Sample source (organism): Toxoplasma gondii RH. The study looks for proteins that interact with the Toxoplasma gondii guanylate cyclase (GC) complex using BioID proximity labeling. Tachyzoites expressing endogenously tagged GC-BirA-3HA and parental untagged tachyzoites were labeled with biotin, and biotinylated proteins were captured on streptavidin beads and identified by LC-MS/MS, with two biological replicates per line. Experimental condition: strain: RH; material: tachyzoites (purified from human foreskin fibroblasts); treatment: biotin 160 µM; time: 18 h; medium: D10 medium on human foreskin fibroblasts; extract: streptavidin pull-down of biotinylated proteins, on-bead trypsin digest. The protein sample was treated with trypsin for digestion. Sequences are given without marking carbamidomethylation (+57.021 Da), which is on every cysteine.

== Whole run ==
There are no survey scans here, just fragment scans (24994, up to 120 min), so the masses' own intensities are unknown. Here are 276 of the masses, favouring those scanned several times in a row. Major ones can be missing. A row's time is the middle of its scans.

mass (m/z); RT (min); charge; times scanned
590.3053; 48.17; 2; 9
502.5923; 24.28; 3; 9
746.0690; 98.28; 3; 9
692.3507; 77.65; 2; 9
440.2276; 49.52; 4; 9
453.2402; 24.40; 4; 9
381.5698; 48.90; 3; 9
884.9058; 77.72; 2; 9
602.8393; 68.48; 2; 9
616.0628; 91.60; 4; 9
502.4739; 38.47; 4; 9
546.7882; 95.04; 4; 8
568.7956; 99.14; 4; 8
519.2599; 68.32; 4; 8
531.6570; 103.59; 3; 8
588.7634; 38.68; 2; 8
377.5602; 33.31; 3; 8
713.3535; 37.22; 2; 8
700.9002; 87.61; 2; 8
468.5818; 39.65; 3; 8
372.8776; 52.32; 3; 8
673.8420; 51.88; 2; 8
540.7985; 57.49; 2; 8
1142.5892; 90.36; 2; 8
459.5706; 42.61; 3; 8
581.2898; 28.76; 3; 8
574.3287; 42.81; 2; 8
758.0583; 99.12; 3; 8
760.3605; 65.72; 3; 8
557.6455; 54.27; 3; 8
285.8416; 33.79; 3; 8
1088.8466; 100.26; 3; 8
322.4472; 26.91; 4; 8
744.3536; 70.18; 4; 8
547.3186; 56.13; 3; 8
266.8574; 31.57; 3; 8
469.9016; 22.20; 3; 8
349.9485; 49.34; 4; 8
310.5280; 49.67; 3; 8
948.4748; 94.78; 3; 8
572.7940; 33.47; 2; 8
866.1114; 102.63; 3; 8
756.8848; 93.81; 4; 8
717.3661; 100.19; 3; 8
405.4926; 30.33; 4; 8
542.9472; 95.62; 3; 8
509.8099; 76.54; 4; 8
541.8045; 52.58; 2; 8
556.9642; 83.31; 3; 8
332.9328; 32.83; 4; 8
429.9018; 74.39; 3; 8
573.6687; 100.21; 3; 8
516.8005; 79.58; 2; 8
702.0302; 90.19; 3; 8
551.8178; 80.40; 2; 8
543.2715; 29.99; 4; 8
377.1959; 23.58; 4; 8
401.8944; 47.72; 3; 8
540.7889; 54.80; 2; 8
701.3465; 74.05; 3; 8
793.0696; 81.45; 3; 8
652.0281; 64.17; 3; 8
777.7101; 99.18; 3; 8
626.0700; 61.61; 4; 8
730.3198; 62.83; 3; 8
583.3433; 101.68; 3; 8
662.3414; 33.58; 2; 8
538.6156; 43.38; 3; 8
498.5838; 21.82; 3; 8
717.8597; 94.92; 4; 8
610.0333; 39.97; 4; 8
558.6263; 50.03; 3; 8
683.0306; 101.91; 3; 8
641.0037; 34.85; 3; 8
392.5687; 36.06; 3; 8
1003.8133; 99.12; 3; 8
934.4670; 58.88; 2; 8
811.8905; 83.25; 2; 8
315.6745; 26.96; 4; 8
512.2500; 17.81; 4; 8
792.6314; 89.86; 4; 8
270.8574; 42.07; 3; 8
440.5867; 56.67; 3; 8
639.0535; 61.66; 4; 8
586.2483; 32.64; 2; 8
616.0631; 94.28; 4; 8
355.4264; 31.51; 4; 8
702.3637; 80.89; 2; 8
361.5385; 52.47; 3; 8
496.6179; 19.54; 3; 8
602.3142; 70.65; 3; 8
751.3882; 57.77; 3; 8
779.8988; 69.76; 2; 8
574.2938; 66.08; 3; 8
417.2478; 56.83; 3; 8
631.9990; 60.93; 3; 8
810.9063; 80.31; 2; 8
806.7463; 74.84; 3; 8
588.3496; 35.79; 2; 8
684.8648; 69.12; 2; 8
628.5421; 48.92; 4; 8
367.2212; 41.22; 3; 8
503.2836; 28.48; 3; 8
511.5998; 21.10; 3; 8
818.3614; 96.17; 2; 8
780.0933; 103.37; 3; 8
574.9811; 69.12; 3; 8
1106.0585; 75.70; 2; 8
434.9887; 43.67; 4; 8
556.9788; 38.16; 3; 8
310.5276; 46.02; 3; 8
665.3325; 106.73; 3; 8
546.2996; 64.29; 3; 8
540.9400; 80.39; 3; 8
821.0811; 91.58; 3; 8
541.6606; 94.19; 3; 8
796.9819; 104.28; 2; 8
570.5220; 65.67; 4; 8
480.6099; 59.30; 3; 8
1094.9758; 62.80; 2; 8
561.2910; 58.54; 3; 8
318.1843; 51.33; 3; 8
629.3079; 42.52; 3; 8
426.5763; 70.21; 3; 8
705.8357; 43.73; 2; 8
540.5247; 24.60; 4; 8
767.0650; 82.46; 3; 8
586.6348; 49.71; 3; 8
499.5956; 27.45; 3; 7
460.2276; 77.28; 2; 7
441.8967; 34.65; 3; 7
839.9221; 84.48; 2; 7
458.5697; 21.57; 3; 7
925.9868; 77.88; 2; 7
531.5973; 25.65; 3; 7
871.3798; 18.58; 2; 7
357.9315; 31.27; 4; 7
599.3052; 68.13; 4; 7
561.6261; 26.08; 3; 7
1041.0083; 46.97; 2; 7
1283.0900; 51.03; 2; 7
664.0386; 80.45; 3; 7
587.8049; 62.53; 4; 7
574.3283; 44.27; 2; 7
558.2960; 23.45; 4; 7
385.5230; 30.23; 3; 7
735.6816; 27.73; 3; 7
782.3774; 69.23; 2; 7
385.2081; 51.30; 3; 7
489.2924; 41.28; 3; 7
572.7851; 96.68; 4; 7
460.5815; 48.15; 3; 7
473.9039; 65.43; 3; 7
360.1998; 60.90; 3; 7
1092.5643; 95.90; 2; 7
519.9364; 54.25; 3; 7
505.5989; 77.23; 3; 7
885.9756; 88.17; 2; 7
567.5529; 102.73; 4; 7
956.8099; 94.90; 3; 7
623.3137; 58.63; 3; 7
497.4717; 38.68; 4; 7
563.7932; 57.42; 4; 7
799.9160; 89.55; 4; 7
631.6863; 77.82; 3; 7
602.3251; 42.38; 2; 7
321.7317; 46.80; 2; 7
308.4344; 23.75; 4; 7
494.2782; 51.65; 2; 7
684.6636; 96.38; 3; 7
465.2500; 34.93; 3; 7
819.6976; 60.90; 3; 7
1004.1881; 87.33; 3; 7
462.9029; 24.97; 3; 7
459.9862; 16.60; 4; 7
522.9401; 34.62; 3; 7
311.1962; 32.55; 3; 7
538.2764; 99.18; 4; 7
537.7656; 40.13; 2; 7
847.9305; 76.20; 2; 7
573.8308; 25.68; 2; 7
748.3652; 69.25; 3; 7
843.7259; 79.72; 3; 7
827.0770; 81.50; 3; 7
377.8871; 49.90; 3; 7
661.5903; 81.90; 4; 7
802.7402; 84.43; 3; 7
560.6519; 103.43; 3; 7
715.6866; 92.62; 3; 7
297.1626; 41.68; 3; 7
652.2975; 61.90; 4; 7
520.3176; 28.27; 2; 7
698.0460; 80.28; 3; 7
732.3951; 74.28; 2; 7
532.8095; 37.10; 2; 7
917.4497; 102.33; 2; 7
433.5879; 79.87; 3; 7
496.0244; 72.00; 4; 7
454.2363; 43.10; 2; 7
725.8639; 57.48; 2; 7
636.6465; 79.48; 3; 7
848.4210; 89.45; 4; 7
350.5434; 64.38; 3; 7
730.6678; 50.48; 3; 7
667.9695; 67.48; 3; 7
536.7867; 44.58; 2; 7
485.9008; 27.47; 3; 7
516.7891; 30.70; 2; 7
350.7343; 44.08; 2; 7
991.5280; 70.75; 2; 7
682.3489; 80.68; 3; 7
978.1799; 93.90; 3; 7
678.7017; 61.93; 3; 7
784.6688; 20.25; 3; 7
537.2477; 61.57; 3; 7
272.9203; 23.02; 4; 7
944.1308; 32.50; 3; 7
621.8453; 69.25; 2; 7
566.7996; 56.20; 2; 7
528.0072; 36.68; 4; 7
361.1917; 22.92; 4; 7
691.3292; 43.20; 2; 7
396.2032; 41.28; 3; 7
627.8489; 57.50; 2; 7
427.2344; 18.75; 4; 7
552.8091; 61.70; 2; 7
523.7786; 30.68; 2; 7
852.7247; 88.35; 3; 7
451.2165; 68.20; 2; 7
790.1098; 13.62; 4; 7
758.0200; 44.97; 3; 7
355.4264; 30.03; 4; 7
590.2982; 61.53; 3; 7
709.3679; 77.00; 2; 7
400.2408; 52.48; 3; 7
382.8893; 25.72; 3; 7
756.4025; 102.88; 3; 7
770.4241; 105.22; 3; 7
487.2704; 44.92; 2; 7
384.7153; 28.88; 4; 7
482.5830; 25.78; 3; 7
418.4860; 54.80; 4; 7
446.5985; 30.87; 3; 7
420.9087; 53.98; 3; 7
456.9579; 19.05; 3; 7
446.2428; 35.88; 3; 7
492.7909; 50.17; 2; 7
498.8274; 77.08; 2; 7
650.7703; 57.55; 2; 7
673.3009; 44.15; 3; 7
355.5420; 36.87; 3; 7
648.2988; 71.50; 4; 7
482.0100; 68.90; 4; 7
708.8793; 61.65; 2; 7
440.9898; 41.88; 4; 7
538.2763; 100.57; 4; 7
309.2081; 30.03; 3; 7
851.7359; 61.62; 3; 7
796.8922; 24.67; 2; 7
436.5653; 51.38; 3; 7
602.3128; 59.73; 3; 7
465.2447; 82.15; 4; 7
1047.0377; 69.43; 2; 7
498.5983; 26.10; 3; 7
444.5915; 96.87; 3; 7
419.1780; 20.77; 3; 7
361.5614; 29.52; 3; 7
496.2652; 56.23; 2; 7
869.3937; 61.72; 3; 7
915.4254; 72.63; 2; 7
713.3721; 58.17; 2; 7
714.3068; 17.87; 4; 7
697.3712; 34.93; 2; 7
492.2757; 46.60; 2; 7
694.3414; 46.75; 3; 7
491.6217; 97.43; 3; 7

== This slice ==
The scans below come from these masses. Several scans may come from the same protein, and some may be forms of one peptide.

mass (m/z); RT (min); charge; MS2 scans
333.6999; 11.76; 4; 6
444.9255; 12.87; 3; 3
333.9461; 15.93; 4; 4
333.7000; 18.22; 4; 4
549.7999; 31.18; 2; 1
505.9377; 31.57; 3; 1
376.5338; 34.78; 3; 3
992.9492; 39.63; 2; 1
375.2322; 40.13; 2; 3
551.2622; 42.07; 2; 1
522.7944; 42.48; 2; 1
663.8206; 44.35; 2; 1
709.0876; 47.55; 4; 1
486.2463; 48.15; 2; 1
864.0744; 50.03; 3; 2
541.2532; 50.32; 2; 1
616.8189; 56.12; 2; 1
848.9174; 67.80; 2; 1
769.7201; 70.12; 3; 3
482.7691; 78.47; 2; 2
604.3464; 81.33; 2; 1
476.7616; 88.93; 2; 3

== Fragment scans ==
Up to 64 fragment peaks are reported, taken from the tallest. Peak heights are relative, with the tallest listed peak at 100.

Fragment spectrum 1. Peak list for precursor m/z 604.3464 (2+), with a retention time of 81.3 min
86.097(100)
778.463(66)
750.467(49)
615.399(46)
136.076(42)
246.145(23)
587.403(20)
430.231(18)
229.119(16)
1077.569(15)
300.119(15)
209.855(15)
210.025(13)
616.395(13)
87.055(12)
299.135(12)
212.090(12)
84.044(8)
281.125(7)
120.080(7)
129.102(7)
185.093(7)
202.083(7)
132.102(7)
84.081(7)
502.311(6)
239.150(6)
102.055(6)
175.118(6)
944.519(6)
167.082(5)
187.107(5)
Annotated peaks: [(86.097, "L/I immonium"), (87.055, "N immonium"), (120.080, "F immonium"), (132.102, "y1"), (136.076, "Y immonium"), (167.082, "int PS-H2O"), (185.093, "int PS"), (202.083, "int SN"), (229.119, "y2-NH3"), (239.150, "b2-NH3"), (246.145, "y2"), (281.125, "int PSN-H2O"), (299.135, "int PSN"), (430.231, "y4"), (502.311, "b4"), (587.403, "a5"), (615.399, "b5"), (750.467, "a6"), (778.463, "b6")]
Match: VRVFLYPSNI
P(correct): 99%
Protein: 60s ribosomal protein L33-A, putative (BN1205_002620, B9PR43)

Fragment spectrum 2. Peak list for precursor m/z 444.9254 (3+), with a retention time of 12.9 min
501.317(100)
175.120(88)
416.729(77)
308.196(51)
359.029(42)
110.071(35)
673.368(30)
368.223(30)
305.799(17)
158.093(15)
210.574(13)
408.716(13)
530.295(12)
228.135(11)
Annotated peaks: [(110.071, "H immonium"), (158.093, "y1-NH3"), (175.120, "y1"), (228.135, "int GGI"), (416.729, "b7 2+"), (501.317, "y5"), (530.295, "b10 2+"), (673.368, "y7")]
Match: IRRPHGN(deam)GGIVR
P(correct): 80%
Next best: other (20%)
Protein: 60s ribosomal protein L33-A, putative (BN1205_002620, B9PR43), if the peptide is right

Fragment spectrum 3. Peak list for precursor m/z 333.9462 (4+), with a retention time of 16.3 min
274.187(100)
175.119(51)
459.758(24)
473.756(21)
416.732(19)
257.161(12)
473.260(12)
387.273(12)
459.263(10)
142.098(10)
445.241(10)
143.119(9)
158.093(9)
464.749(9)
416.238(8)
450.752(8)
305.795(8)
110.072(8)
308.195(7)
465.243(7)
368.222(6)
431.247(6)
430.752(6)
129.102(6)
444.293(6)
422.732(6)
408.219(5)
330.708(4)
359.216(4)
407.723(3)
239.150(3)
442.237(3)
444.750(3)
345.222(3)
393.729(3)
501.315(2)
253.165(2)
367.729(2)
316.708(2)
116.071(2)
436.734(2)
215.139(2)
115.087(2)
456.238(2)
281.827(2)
Annotated peaks: [(110.072, "H immonium"), (158.093, "y1-NH3"), (175.119, "y1"), (253.165, "b2-NH3"), (257.161, "y2-NH3"), (274.187, "y2"), (330.708, "b5 2+"), (359.216, "b6 2+"), (387.273, "y3"), (407.723, "b7-H2O 2+"), (408.219, "b7-NH3 2+"), (416.732, "b7 2+"), (444.293, "y4"), (445.241, "b8 2+"), (464.749, "b9-H2O 2+"), (465.243, "b9-NH3 2+"), (473.756, "b9 2+"), (501.315, "y5")]
Match: IRRPHGN(deam)GGIVR
P(correct): 98%
Protein: 60s ribosomal protein L33-A, putative (BN1205_002620, B9PR43)

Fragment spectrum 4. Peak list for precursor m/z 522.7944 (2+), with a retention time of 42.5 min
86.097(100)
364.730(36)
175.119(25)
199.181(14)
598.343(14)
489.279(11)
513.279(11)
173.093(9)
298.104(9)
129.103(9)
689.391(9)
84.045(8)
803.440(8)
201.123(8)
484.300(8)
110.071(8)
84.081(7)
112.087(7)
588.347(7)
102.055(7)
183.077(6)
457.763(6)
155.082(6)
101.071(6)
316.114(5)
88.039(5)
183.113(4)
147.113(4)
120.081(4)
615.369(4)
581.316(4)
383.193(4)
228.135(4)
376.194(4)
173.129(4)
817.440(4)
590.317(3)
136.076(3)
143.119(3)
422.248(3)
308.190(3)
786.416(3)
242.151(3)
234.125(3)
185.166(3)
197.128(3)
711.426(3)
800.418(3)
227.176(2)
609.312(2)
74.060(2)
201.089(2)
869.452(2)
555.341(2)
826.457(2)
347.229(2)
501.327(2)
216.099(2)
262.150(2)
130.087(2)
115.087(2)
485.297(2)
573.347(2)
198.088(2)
Annotated peaks: [(74.060, "T immonium"), (86.097, "L/I immonium"), (101.071, "a2"), (112.087, "R-NH3 immonium"), (175.119, "y1"), (242.151, "b3"), (262.150, "y2"), (376.194, "y3"), (489.279, "y4"), (588.347, "y5"), (689.391, "y6"), (786.416, "y7-NH3"), (803.440, "y7")]
Match: AGINTVLNSR
P(correct): 99%
Protein: DNA helicase (BN1205_103650, B9PP25)

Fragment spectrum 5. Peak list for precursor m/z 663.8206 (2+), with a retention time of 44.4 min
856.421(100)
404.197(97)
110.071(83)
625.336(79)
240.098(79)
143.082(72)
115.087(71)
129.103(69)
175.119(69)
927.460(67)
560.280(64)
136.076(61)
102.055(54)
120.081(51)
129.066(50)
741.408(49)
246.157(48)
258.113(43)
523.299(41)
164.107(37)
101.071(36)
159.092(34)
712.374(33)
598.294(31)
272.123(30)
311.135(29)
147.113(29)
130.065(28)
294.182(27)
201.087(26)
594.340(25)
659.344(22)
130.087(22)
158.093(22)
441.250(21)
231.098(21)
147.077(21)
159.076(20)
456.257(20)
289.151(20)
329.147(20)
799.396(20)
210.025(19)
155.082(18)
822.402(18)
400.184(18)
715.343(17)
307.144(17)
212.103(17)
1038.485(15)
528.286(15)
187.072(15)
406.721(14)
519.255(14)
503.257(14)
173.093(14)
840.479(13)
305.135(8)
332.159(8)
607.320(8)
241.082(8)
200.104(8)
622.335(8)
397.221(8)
Annotated peaks: [(101.071, "Q immonium"), (102.055, "E immonium"), (115.087, "a2"), (120.081, "F immonium"), (129.103, "y1-H2O"), (130.087, "y1-NH3"), (143.082, "b2"), (147.113, "y1"), (272.123, "b3"), (294.182, "y2"), (311.135, "int AEQ-H2O"), (329.147, "int AEQ"), (332.159, "int PSF"), (400.184, "b4"), (441.250, "y3"), (519.255, "y10-H2O 2+"), (528.286, "y4"), (607.320, "y5-H2O"), (625.336, "y5"), (712.374, "y6"), (799.396, "y7"), (856.421, "y8"), (927.460, "y9"), (1038.485, "y10-NH3")]
Match: AAEQAGSSPSFFK
P(correct): 99%
Protein: Mitochondrial import inner membrane translocase subunit TIM17, putative (BN1205_096320, A0A125YQ03)

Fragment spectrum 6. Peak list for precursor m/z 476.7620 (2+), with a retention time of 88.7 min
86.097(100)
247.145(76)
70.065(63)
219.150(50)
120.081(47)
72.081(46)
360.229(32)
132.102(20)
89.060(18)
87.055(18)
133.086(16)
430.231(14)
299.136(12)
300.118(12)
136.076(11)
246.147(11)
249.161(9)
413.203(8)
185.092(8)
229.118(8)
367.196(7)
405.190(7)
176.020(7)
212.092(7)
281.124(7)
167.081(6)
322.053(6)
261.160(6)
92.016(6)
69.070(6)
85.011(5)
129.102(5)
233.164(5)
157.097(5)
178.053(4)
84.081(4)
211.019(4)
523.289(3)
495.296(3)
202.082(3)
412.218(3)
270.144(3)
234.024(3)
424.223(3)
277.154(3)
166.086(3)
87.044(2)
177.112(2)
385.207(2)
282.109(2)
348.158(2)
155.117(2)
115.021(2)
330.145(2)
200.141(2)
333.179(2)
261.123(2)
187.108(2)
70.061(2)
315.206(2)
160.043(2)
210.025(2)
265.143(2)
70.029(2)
Compared with scan 1, this peptide measures about 255.17 Da lighter. The peaks in common include that scan's y1, y2 and y4. Shifted by that mass: scan 1's b4 to 247.145 (b2 here), b5 to 360.229 (b3 here), b6 to 523.289 (b4 here).
Annotated peaks: [(70.065, "P immonium"), (72.081, "V immonium"), (86.097, "L/I immonium"), (87.055, "N immonium"), (120.081, "F immonium"), (132.102, "y1"), (136.076, "Y immonium"), (157.097, "int PS-CO"), (167.081, "int PS-H2O"), (185.092, "int PS"), (202.082, "int SN"), (219.150, "a2"), (229.118, "y2-NH3"), (233.164, "int FL-CO"), (246.147, "y2"), (247.145, "b2"), (249.161, "int LY-CO"), (261.123, "int YP"), (261.160, "int FL"), (277.154, "int LY"), (281.124, "int PSN-H2O"), (299.136, "int PSN"), (330.145, "int YPS-H2O"), (333.179, "y3"), (348.158, "int YPS"), (360.229, "b3"), (412.218, "y4-H2O"), (413.203, "y4-NH3"), (424.223, "int FLY"), (430.231, "y4"), (495.296, "a4"), (523.289, "b4")]
Match: VFLYPSNI
P(correct): 99%
Protein: 60s ribosomal protein L33-A, putative (BN1205_002620, B9PR43)

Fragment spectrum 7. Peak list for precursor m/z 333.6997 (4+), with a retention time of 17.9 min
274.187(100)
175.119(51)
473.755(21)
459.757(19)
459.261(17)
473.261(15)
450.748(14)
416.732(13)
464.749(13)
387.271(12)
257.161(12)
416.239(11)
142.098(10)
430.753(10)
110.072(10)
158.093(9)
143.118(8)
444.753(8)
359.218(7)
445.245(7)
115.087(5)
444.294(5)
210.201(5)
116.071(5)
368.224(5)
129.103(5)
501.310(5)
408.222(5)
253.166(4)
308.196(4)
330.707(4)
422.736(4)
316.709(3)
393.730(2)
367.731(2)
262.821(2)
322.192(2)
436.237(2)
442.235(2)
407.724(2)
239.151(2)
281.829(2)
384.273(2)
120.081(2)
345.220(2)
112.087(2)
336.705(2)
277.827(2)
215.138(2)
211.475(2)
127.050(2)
Compared with scan 3, the neutral mass is about 0.99 Da lighter. The peaks in common include that scan's b5 2+, b6 2+, y1, y2, y3, y4 and y5. Shifted by that mass, divided by the ion's charge: scan 3's b7 2+ to 416.239, b8 2+ to 444.753, b9 2+ to 473.261.
Annotated peaks: [(110.072, "H immonium"), (112.087, "R-NH3 immonium"), (158.093, "y1-NH3"), (175.119, "y1"), (253.166, "b2-NH3"), (257.161, "y2-NH3"), (274.187, "y2"), (277.827, "b7 3+"), (322.192, "b5-NH3 2+"), (330.707, "b5 2+"), (359.218, "b6 2+"), (387.271, "y3"), (407.724, "b7-NH3 2+"), (416.239, "b7 2+"), (436.237, "b8-NH3 2+"), (444.294, "y4"), (444.753, "b8 2+"), (464.749, "b9-NH3 2+"), (473.261, "b9 2+"), (501.310, "y5")]
Match: IRRPHGNGGIVR
P(correct): 99%
Protein: 60s ribosomal protein L33-A, putative (BN1205_002620, B9PR43)

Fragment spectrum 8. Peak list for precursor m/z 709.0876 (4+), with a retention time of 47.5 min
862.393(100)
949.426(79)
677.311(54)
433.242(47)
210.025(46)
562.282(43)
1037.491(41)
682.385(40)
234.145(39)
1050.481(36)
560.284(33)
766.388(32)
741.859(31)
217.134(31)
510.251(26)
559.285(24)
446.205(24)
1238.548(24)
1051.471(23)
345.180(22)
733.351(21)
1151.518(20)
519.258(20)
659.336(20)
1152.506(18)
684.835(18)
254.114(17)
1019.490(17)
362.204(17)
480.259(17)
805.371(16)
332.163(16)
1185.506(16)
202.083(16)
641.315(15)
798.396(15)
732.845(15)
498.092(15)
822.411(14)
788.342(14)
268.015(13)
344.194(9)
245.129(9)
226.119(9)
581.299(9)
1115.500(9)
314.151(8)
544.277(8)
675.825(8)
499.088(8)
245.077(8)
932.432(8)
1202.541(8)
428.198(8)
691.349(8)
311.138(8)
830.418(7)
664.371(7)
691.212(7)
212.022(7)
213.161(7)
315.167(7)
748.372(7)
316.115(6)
Annotated peaks: [(202.083, "int SN"), (217.134, "int PF-CO"), (226.119, "b2-H2O"), (234.145, "y2"), (245.077, "int DE"), (245.129, "int PF"), (314.151, "int SPF-H2O"), (315.167, "int SNL"), (316.115, "int DEA"), (332.163, "int SPF"), (344.194, "y3-H2O"), (345.180, "y3-NH3"), (362.204, "y3"), (433.242, "y4"), (446.205, "int PFSN"), (480.259, "b4"), (510.251, "b11-H2O 2+"), (519.258, "b11 2+"), (544.277, "y5-H2O"), (559.285, "int PFSNL"), (562.282, "y5"), (581.299, "b5"), (641.315, "b13 2+"), (675.825, "b14-H2O 2+"), (677.311, "y6"), (684.835, "b14 2+"), (691.349, "b7-H2O"), (732.845, "b15-H2O 2+"), (733.351, "y14 2+"), (741.859, "b15 2+"), (748.372, "b8-H2O"), (766.388, "b8"), (788.342, "y7-NH3"), (798.396, "b16 2+"), (805.371, "y7"), (862.393, "y8"), (949.426, "y9"), (1019.490, "b11-H2O"), (1037.491, "b11"), (1050.481, "y10"), (1151.518, "y11"), (1238.548, "y12")]
Match: DKHVTGAGPSSPFSNLSTTSGQDEAQSK
P(correct): 99%
Protein: UDP-galactose transporter family protein (BN1205_057930, B9QJ78)

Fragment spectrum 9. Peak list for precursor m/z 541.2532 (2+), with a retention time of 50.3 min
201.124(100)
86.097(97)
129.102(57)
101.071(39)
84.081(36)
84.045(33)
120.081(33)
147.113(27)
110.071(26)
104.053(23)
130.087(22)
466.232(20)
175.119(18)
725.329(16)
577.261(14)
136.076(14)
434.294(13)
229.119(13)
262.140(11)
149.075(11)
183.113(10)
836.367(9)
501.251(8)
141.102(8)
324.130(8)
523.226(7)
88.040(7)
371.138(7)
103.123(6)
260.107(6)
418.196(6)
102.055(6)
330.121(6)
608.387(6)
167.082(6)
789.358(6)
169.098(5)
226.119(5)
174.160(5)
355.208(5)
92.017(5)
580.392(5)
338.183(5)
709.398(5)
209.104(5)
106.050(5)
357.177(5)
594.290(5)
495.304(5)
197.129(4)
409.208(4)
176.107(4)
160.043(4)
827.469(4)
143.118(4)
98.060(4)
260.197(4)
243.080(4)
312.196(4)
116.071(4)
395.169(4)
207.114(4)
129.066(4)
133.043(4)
Annotated peaks: [(84.045, "Q-NH3 immonium"), (84.081, "K-NH3 immonium"), (86.097, "L/I immonium"), (88.040, "a1"), (101.071, "Q immonium"), (104.053, "M immonium"), (120.081, "F immonium"), (129.102, "y1-H2O"), (130.087, "y1-NH3"), (147.113, "y1"), (201.124, "a2"), (229.119, "b2"), (260.107, "int QM"), (262.140, "y2"), (357.177, "b3"), (409.208, "y3"), (418.196, "y7-H2O 2+"), (466.232, "y4"), (501.251, "int LQMQ"), (577.261, "y5-NH3"), (594.290, "y5"), (725.329, "y6"), (836.367, "y7-NH3")]
Match: DLQMQGFDK
P(correct): 99%
Protein: DNA helicase (BN1205_103650, B9PP25)

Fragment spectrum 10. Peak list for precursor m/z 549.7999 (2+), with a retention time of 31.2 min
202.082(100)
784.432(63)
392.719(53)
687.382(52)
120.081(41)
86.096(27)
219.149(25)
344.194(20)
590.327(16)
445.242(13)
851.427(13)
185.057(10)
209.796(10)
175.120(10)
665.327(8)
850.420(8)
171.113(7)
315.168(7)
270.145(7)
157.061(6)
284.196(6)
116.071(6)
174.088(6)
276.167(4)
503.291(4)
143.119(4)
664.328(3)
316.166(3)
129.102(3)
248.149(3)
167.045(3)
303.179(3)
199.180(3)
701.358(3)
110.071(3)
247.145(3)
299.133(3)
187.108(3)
Annotated peaks: [(86.096, "L/I immonium"), (174.088, "a2"), (175.120, "y1"), (185.057, "b2-NH3"), (202.082, "b2"), (303.179, "y3"), (315.168, "b3"), (344.194, "y7 2+"), (392.719, "y8 2+"), (503.291, "y5"), (590.327, "y6"), (665.327, "b7-H2O"), (687.382, "y7"), (784.432, "y8")]
Match: SNLPPSSIAGR
P(correct): 99%
Protein: 60s ribosomal protein L33-A, putative (BN1205_002620, B9PR43)

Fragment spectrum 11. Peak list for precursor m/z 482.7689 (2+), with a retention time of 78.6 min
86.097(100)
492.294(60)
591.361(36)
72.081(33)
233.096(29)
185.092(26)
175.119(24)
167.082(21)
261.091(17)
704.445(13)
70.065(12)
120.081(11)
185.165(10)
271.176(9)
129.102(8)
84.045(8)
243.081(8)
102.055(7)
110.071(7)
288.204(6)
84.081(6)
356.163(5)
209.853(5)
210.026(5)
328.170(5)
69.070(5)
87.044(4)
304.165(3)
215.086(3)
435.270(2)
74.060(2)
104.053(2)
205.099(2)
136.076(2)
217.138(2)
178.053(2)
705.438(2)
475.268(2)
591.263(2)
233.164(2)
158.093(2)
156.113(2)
Annotated peaks: [(72.081, "V immonium"), (84.045, "E-H2O immonium"), (86.097, "L/I immonium"), (102.055, "a1"), (104.053, "M immonium"), (120.081, "F immonium"), (158.093, "y1-NH3"), (175.119, "y1"), (205.099, "int GF"), (233.096, "a2"), (243.081, "b2-H2O"), (261.091, "b2"), (271.176, "y2-NH3"), (288.204, "y2"), (304.165, "int VGF"), (356.163, "b3-H2O"), (435.270, "y3"), (475.268, "y4-NH3"), (492.294, "y4"), (591.361, "y5"), (704.445, "y6")]
Match: EMIVGFLR
P(correct): 99%
Protein: Serine/threonine-protein kinase ROP17 (rop17, Q2PAY3)

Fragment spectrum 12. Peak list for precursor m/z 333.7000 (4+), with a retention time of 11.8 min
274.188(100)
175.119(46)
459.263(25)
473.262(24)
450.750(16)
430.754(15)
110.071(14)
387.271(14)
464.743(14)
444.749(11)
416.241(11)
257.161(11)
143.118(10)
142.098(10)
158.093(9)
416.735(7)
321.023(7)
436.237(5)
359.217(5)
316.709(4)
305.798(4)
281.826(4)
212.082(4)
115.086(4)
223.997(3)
The same precursor as scan 7, but 6 min earlier. Shared peaks include that scan's b6 2+, b7 2+, b8 2+, b9 2+, y1, y2 and y3.
Annotated peaks: [(110.071, "H immonium"), (158.093, "y1-NH3"), (175.119, "y1"), (257.161, "y2-NH3"), (274.188, "y2"), (359.217, "b6 2+"), (387.271, "y3"), (416.241, "b7 2+"), (436.237, "b8-NH3 2+"), (444.749, "b8 2+"), (464.743, "b9-NH3 2+"), (473.262, "b9 2+")]
Match: IRRPHGNGGIVR
P(correct): 99%
Protein: 60s ribosomal protein L33-A, putative (BN1205_002620, B9PR43)

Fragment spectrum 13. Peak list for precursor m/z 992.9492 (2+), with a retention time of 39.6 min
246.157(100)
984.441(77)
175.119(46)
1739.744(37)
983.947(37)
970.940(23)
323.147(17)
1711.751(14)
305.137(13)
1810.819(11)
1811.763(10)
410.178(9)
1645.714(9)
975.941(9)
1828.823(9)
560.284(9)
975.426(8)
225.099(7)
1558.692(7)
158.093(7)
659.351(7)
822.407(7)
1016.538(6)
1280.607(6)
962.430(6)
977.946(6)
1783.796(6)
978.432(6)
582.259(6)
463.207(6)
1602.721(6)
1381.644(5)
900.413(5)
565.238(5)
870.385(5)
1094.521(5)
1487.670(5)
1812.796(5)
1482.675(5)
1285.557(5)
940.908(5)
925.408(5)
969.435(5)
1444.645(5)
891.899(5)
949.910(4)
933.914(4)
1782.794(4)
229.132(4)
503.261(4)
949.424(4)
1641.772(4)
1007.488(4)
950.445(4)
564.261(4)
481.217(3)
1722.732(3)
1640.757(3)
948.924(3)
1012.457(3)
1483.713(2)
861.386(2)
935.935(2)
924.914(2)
Annotated peaks: no ion series assigned
Match: unidentified

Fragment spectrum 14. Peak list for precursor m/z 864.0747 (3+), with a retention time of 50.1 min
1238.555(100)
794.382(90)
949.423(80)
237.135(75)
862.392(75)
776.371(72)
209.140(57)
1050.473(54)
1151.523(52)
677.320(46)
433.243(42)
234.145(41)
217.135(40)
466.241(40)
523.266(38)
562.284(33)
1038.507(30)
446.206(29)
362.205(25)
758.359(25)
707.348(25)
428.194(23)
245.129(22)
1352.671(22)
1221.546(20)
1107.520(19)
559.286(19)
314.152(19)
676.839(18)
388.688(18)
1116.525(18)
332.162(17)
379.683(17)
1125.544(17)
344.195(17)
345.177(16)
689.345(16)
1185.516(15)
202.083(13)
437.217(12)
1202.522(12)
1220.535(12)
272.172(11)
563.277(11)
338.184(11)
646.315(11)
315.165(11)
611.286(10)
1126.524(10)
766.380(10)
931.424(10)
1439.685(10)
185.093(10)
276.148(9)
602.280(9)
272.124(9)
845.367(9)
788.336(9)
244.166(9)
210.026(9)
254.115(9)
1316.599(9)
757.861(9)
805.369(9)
Compared with scan 8, the neutral mass is about 243.12 Da lighter. Shared peaks include scan 8's y5, y6, y7, y8, y9, y10, y11 and y12. Moved by the same mass, divided by the ion's charge: scan 8's b4 to 237.135 (b2 here), b5 to 338.184 (b3 here), b8 to 523.266 (b6 here), b11 to 794.382 (b9 here), b14 2+ to 563.277 (b12 2+ here).
Annotated peaks: [(185.093, "int PS"), (202.083, "int SN"), (209.140, "a2"), (217.135, "int PF-CO"), (234.145, "y2"), (237.135, "b2"), (245.129, "int PF"), (254.115, "int PSS-H2O"), (272.124, "int PSS"), (314.152, "int SPF-H2O"), (332.162, "int SPF"), (338.184, "b3"), (344.195, "y3-H2O"), (345.177, "y3-NH3"), (362.205, "y3"), (388.688, "b9-H2O 2+"), (433.243, "y4"), (437.217, "b10-H2O 2+"), (446.206, "int PFSN"), (466.241, "b5"), (523.266, "b6"), (559.286, "int PFSNL"), (562.284, "y5"), (563.277, "b12 2+"), (611.286, "b13-H2O 2+"), (676.839, "b14 2+"), (677.320, "y6"), (689.345, "b8-H2O"), (707.348, "b8"), (776.371, "b9-H2O"), (788.336, "y7-NH3"), (794.382, "b9"), (805.369, "y7"), (845.367, "y8-NH3"), (862.392, "y8"), (931.424, "y9-H2O"), (949.423, "y9"), (1038.507, "b11"), (1050.473, "y10"), (1107.520, "b12-H2O"), (1125.544, "b12"), (1151.523, "y11"), (1220.535, "y12-H2O"), (1238.555, "y12"), (1352.671, "b14"), (1439.685, "b15")]
Match: HVTGAGPSSPFSNLSTTSGQDEAQSK
P(correct): 99%
Protein: UDP-galactose transporter family protein (BN1205_057930, B9QJ78)

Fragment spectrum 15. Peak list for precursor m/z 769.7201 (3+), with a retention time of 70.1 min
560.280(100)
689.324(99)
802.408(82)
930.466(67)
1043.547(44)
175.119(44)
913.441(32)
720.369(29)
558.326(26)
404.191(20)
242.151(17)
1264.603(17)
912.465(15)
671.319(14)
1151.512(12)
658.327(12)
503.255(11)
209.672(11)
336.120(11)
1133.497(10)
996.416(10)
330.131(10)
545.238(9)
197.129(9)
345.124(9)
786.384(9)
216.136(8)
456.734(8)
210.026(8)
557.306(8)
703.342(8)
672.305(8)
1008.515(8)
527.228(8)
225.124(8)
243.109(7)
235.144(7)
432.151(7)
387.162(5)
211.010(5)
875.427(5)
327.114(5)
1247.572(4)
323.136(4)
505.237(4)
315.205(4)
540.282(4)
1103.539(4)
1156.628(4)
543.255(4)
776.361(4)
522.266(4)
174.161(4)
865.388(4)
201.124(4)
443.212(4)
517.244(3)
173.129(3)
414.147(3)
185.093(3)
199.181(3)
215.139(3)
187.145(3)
Annotated peaks: [(173.129, "int SL-CO"), (175.119, "y1"), (185.093, "int PS"), (201.124, "int SL"), (216.136, "b2"), (242.151, "int LQ"), (243.109, "int NQ"), (315.205, "b3"), (327.114, "int PSC-H2O"), (345.124, "int PSC"), (387.162, "y3-NH3"), (404.191, "y3"), (456.734, "y8-H2O 2+"), (503.255, "y4"), (540.282, "b5-NH3"), (543.255, "y5-NH3"), (545.238, "int PSCSL"), (557.306, "b5"), (560.280, "y5"), (658.327, "int PSCSLL"), (671.319, "y6-H2O"), (689.324, "y6"), (703.342, "b6-NH3"), (720.369, "b6"), (802.408, "y7"), (912.465, "y8-H2O"), (913.441, "y8-NH3"), (930.466, "y8"), (1043.547, "y9"), (1133.497, "b10-H2O"), (1151.512, "b10"), (1156.628, "y10"), (1247.572, "b11-NH3"), (1264.603, "b11")]
Match: SKVNQYPSCSLLQLEGVNDR
P(correct): 99%
Protein: 60s ribosomal protein L33-A, putative (BN1205_002620, B9PR43)

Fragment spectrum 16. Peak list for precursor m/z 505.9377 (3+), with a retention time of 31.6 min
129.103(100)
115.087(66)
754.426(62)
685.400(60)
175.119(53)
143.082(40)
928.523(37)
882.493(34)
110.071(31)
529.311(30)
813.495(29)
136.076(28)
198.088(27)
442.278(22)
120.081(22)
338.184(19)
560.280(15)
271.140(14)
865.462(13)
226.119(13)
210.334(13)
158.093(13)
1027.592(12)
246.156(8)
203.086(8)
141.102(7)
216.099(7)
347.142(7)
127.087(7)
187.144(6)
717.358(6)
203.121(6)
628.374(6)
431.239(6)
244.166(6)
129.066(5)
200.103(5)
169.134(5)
Annotated peaks: [(115.087, "a2"), (129.066, "int AG"), (143.082, "b2"), (158.093, "y1-NH3"), (175.119, "y1"), (198.088, "int AGS-H2O"), (200.103, "b3"), (203.086, "int AM"), (216.099, "int AGS"), (246.156, "y2"), (347.142, "int GSAM"), (442.278, "y4"), (529.311, "y5"), (628.374, "y6"), (685.400, "y7"), (813.495, "y8"), (928.523, "y9"), (1027.592, "y10")]
Match: AAGSAMVDKGVSPVAR
P(correct): 99%
Protein: UDP-galactose transporter family protein (BN1205_057930, B9QJ78)

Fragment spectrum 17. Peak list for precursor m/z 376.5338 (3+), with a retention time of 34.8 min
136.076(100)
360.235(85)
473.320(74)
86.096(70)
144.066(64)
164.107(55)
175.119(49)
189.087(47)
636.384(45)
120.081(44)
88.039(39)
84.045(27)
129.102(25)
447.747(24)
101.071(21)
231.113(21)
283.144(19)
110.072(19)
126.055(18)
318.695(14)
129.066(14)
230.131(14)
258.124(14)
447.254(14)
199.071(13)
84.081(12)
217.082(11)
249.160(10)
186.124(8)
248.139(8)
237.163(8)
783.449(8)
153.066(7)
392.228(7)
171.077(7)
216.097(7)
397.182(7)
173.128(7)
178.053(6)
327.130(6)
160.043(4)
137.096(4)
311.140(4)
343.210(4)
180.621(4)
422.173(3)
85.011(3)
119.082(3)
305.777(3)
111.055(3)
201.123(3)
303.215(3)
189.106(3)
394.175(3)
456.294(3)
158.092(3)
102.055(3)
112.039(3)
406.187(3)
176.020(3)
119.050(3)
Annotated peaks: [(84.045, "Q-NH3 immonium"), (84.081, "K-NH3 immonium"), (86.096, "L/I immonium"), (88.039, "a1"), (101.071, "Q immonium"), (120.081, "F immonium"), (136.076, "Y immonium"), (158.092, "y1-NH3"), (175.119, "y1"), (180.621, "y3 2+"), (186.124, "int GK"), (189.087, "a2"), (199.071, "b2-H2O"), (217.082, "b2"), (237.163, "y4 2+"), (283.144, "int FY-CO"), (303.215, "y2"), (311.140, "int FY"), (318.695, "y5 2+"), (327.130, "b3-H2O"), (343.210, "y3-NH3"), (360.235, "y3"), (392.228, "y6 2+"), (447.747, "y7-NH3 2+"), (456.294, "y4-NH3"), (473.320, "y4"), (636.384, "y5"), (783.449, "y6")]
Match: DTQFYLGKR
P(correct): 99%
Protein: 60s ribosomal protein L33-A, putative (BN1205_002620, B9PR43)

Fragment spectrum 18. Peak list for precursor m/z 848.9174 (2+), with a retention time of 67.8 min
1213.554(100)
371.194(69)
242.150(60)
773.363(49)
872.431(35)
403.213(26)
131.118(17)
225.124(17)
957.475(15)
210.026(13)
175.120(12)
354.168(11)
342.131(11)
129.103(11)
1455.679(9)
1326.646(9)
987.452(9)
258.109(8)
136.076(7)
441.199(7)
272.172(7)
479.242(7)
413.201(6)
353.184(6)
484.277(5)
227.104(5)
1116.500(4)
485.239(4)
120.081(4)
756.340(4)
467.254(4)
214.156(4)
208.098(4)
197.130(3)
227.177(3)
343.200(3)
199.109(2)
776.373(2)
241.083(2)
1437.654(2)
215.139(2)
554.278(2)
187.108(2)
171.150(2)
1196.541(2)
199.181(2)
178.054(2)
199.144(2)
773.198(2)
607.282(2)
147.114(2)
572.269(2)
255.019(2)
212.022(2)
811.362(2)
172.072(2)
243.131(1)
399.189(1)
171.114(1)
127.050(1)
Annotated peaks: [(171.114, "int PT-CO"), (175.120, "y1"), (197.130, "int VP"), (199.109, "int PT"), (214.156, "a2"), (225.124, "b2-NH3"), (227.104, "int PE"), (242.150, "b2"), (258.109, "int QE"), (272.172, "y2"), (342.131, "int PED"), (343.200, "a3"), (353.184, "b3-H2O"), (354.168, "b3-NH3"), (371.194, "b3"), (403.213, "y3"), (413.201, "int DVPT"), (441.199, "int PEDV"), (467.254, "b4-NH3"), (484.277, "b4"), (607.282, "y11 2+"), (756.340, "y7-NH3"), (773.363, "y7"), (872.431, "y8"), (987.452, "y9"), (1116.500, "y10"), (1213.554, "y11"), (1326.646, "y12"), (1455.679, "y13")]
Match: LQELPEDVPTGDMPR
P(correct): 99%
Protein: DNA helicase (BN1205_103650, B9PP25)

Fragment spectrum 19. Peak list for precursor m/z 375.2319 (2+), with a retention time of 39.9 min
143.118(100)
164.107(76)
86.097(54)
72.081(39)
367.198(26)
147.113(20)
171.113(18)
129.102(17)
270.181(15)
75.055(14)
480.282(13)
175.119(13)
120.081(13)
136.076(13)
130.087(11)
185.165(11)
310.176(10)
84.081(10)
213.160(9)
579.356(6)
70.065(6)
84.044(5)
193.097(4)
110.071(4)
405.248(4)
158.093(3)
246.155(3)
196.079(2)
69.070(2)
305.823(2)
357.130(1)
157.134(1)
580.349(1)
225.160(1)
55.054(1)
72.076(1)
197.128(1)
Annotated peaks: [(72.081, "V immonium"), (84.081, "K-NH3 immonium"), (86.097, "L/I immonium"), (129.102, "y1-H2O"), (130.087, "y1-NH3"), (136.076, "Y immonium"), (143.118, "a2"), (147.113, "y1"), (171.113, "b2"), (185.165, "int IV-CO"), (213.160, "int IV"), (270.181, "b3"), (310.176, "y2"), (367.198, "y3"), (480.282, "y4"), (579.356, "y5")]
Match: GIVLGYK
P(correct): 99%
Protein: 60s ribosomal protein L33-A, putative (BN1205_002620, B9PR43)

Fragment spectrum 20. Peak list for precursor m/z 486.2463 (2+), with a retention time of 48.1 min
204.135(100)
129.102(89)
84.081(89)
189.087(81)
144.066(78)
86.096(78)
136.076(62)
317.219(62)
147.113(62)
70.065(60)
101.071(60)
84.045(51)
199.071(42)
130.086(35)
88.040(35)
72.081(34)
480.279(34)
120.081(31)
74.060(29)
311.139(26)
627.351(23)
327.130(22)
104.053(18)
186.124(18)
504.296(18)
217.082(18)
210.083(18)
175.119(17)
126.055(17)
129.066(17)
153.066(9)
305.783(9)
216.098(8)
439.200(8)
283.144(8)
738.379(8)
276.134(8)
Relative to scan 17, this peptide measures about 156.10 Da lighter. Shared peaks include that scan's b2. Shifted by that mass: that scan's y2 to 147.113 (y1 here), y3 to 204.135 (y2 here), y4 to 317.219 (y3 here), y5 to 480.279 (y4 here), y6 to 627.351 (y5 here).
Annotated peaks: [(74.060, "T immonium"), (84.045, "Q-NH3 immonium"), (84.081, "K-NH3 immonium"), (86.096, "L/I immonium"), (88.040, "a1"), (101.071, "Q immonium"), (120.081, "F immonium"), (129.102, "y1-H2O"), (130.086, "y1-NH3"), (136.076, "Y immonium"), (147.113, "y1"), (186.124, "y2-H2O"), (189.087, "a2"), (199.071, "b2-H2O"), (204.135, "y2"), (217.082, "b2"), (276.134, "int QF"), (283.144, "int FY-CO"), (311.139, "int FY"), (317.219, "y3"), (327.130, "b3-H2O"), (439.200, "int QFY"), (480.279, "y4"), (627.351, "y5"), (738.379, "y6-NH3")]
Match: DTQFYLGK
P(correct): 99%
Protein: 60s ribosomal protein L33-A, putative (BN1205_002620, B9PR43)

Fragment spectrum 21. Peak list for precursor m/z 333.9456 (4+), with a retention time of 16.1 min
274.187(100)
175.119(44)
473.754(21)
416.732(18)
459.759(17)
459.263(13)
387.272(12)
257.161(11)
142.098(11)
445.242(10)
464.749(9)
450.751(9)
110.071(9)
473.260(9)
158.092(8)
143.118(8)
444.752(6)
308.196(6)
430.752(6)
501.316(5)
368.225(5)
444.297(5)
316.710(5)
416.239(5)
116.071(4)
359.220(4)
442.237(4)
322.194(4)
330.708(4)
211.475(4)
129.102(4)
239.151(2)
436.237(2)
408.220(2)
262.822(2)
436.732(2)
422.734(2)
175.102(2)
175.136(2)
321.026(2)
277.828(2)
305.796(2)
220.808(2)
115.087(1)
Same precursor as scan 3 and at about the same time. Shared peaks include that scan's b7 2+, b8 2+, b9 2+, y1, y2, y3, y4 and y5.
Annotated peaks: [(110.071, "H immonium"), (158.092, "y1-NH3"), (175.119, "y1"), (220.808, "b5 3+"), (257.161, "y2-NH3"), (274.187, "y2"), (322.194, "b5-NH3 2+"), (330.708, "b5 2+"), (359.220, "b6 2+"), (387.272, "y3"), (408.220, "b7-NH3 2+"), (416.732, "b7 2+"), (436.237, "b8-H2O 2+"), (436.732, "b8-NH3 2+"), (444.297, "y4"), (445.242, "b8 2+"), (464.749, "b9-H2O 2+"), (473.754, "b9 2+"), (501.316, "y5")]
Match: IRRPHGN(deam)GGIVR
P(correct): 98%
Protein: 60s ribosomal protein L33-A, putative (BN1205_002620, B9PR43)

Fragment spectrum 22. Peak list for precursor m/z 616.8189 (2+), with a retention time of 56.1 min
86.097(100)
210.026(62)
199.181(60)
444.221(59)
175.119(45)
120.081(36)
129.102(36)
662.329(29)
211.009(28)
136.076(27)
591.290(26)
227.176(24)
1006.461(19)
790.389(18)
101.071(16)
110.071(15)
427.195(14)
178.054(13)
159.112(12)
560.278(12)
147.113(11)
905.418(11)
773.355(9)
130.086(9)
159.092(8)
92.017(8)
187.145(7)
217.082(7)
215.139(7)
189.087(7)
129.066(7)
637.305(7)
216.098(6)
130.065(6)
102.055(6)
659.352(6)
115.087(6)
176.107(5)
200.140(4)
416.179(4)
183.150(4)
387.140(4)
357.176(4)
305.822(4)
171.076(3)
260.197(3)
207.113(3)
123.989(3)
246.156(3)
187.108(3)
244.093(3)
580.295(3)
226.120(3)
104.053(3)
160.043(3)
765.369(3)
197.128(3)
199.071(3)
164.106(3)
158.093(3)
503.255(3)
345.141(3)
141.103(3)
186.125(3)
Annotated peaks: [(86.097, "L/I immonium"), (101.071, "Q immonium"), (120.081, "F immonium"), (158.093, "y1-NH3"), (175.119, "y1"), (187.145, "int LT-CO"), (189.087, "int TD-CO"), (197.128, "int LT-H2O"), (199.071, "int TD-H2O"), (199.181, "a2"), (215.139, "int LT"), (216.098, "int DQ-CO"), (217.082, "int TD"), (227.176, "b2"), (244.093, "int DQ"), (345.141, "int TDQ"), (416.179, "int TDQA"), (427.195, "y4-NH3"), (444.221, "y4"), (560.278, "y10 2+"), (591.290, "y5"), (662.329, "y6"), (773.355, "y7-NH3"), (790.389, "y7"), (905.418, "y8"), (1006.461, "y9")]
Match: LLTDQAFPGDR
P(correct): 99%
Protein: DNA helicase (BN1205_103650, B9PP25)

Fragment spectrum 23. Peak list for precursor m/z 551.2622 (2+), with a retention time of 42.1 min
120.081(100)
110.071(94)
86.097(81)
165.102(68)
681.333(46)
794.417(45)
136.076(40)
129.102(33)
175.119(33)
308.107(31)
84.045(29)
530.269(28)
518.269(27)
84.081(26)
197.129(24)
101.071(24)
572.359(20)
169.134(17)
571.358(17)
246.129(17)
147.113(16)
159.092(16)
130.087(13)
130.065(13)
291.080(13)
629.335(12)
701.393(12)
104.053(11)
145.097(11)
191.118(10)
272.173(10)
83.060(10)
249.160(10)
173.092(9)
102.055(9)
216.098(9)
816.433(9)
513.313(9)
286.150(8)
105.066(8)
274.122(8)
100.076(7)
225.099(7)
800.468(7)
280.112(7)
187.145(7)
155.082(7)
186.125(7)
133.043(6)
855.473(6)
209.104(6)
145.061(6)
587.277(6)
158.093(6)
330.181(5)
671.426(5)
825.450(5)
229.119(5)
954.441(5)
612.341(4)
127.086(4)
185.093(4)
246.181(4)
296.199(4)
Annotated peaks: [(84.045, "Q-NH3 immonium"), (86.097, "L/I immonium"), (101.071, "Q immonium"), (120.081, "F immonium"), (133.043, "C(cam) immonium"), (136.076, "Y immonium"), (158.093, "y1-NH3"), (175.119, "y1"), (280.112, "a2"), (286.150, "y2-NH3"), (308.107, "b2"), (518.269, "y4"), (681.333, "y5"), (794.417, "y6"), (954.441, "y7")]
Match: FCLYSQQR
P(correct): 99%
Protein: DNA helicase (BN1205_103650, B9PP25)

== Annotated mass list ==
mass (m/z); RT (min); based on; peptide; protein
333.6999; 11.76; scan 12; IRRPHGNGGIVR; 60s ribosomal protein L33-A, putative (B9PR43)
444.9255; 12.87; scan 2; IRRPHGN(deam)GGIVR (uncertain); 60s ribosomal protein L33-A, putative (B9PR43), if the peptide is right
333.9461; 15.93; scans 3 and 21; IRRPHGN(deam)GGIVR; 60s ribosomal protein L33-A, putative (B9PR43)
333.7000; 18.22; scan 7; IRRPHGNGGIVR; 60s ribosomal protein L33-A, putative (B9PR43)
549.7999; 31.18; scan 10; SNLPPSSIAGR; 60s ribosomal protein L33-A, putative (B9PR43)
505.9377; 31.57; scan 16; AAGSAMVDKGVSPVAR; UDP-galactose transporter family protein (B9QJ78)
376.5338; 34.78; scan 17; DTQFYLGKR; 60s ribosomal protein L33-A, putative (B9PR43)
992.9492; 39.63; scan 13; unlabelled; -
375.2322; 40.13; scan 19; GIVLGYK; 60s ribosomal protein L33-A, putative (B9PR43)
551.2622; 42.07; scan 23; FCLYSQQR; DNA helicase (B9PP25)
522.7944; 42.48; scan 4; AGINTVLNSR; DNA helicase (B9PP25)
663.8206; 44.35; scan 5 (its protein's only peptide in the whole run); AAEQAGSSPSFFK; Mitochondrial import inner membrane translocase subunit TIM17, putative (A0A125YQ03) (rests on one peptide)
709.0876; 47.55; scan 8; DKHVTGAGPSSPFSNLSTTSGQDEAQSK; UDP-galactose transporter family protein (B9QJ78)
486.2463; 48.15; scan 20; DTQFYLGK; 60s ribosomal protein L33-A, putative (B9PR43)
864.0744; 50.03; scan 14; HVTGAGPSSPFSNLSTTSGQDEAQSK; UDP-galactose transporter family protein (B9QJ78)
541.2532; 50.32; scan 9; DLQMQGFDK; DNA helicase (B9PP25)
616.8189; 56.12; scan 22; LLTDQAFPGDR; DNA helicase (B9PP25)
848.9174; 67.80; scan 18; LQELPEDVPTGDMPR; DNA helicase (B9PP25)
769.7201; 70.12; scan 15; SKVNQYPSCSLLQLEGVNDR; 60s ribosomal protein L33-A, putative (B9PR43)
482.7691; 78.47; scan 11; EMIVGFLR; rop17
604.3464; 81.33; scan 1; VRVFLYPSNI; 60s ribosomal protein L33-A, putative (B9PR43)
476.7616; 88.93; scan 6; VFLYPSNI; 60s ribosomal protein L33-A, putative (B9PR43)

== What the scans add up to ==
- Scans 1, 3, 6, 7, 10, 12, 15, 17, 19, 20 and 21: 8 peptides of 60s ribosomal protein L33-A, putative (BN1205_002620, B9PR43). These scans cover residues 16-22, 24-43, 45-53, 76-87 and 92-112 of its 112 residues. Scan 2 may belong here too.
- Scans 4, 9, 18, 22 and 23: 5 peptides of DNA helicase (BN1205_103650, B9PP25). These scans cover residues 238-245, 294-308, 317-327, 537-546 and 759-767 of its 794 residues.
- Scans 8, 14 and 16: 3 peptides of UDP-galactose transporter family protein (BN1205_057930, B9QJ78). These scans cover residues 2-17 and 20-47 of its 413 residues.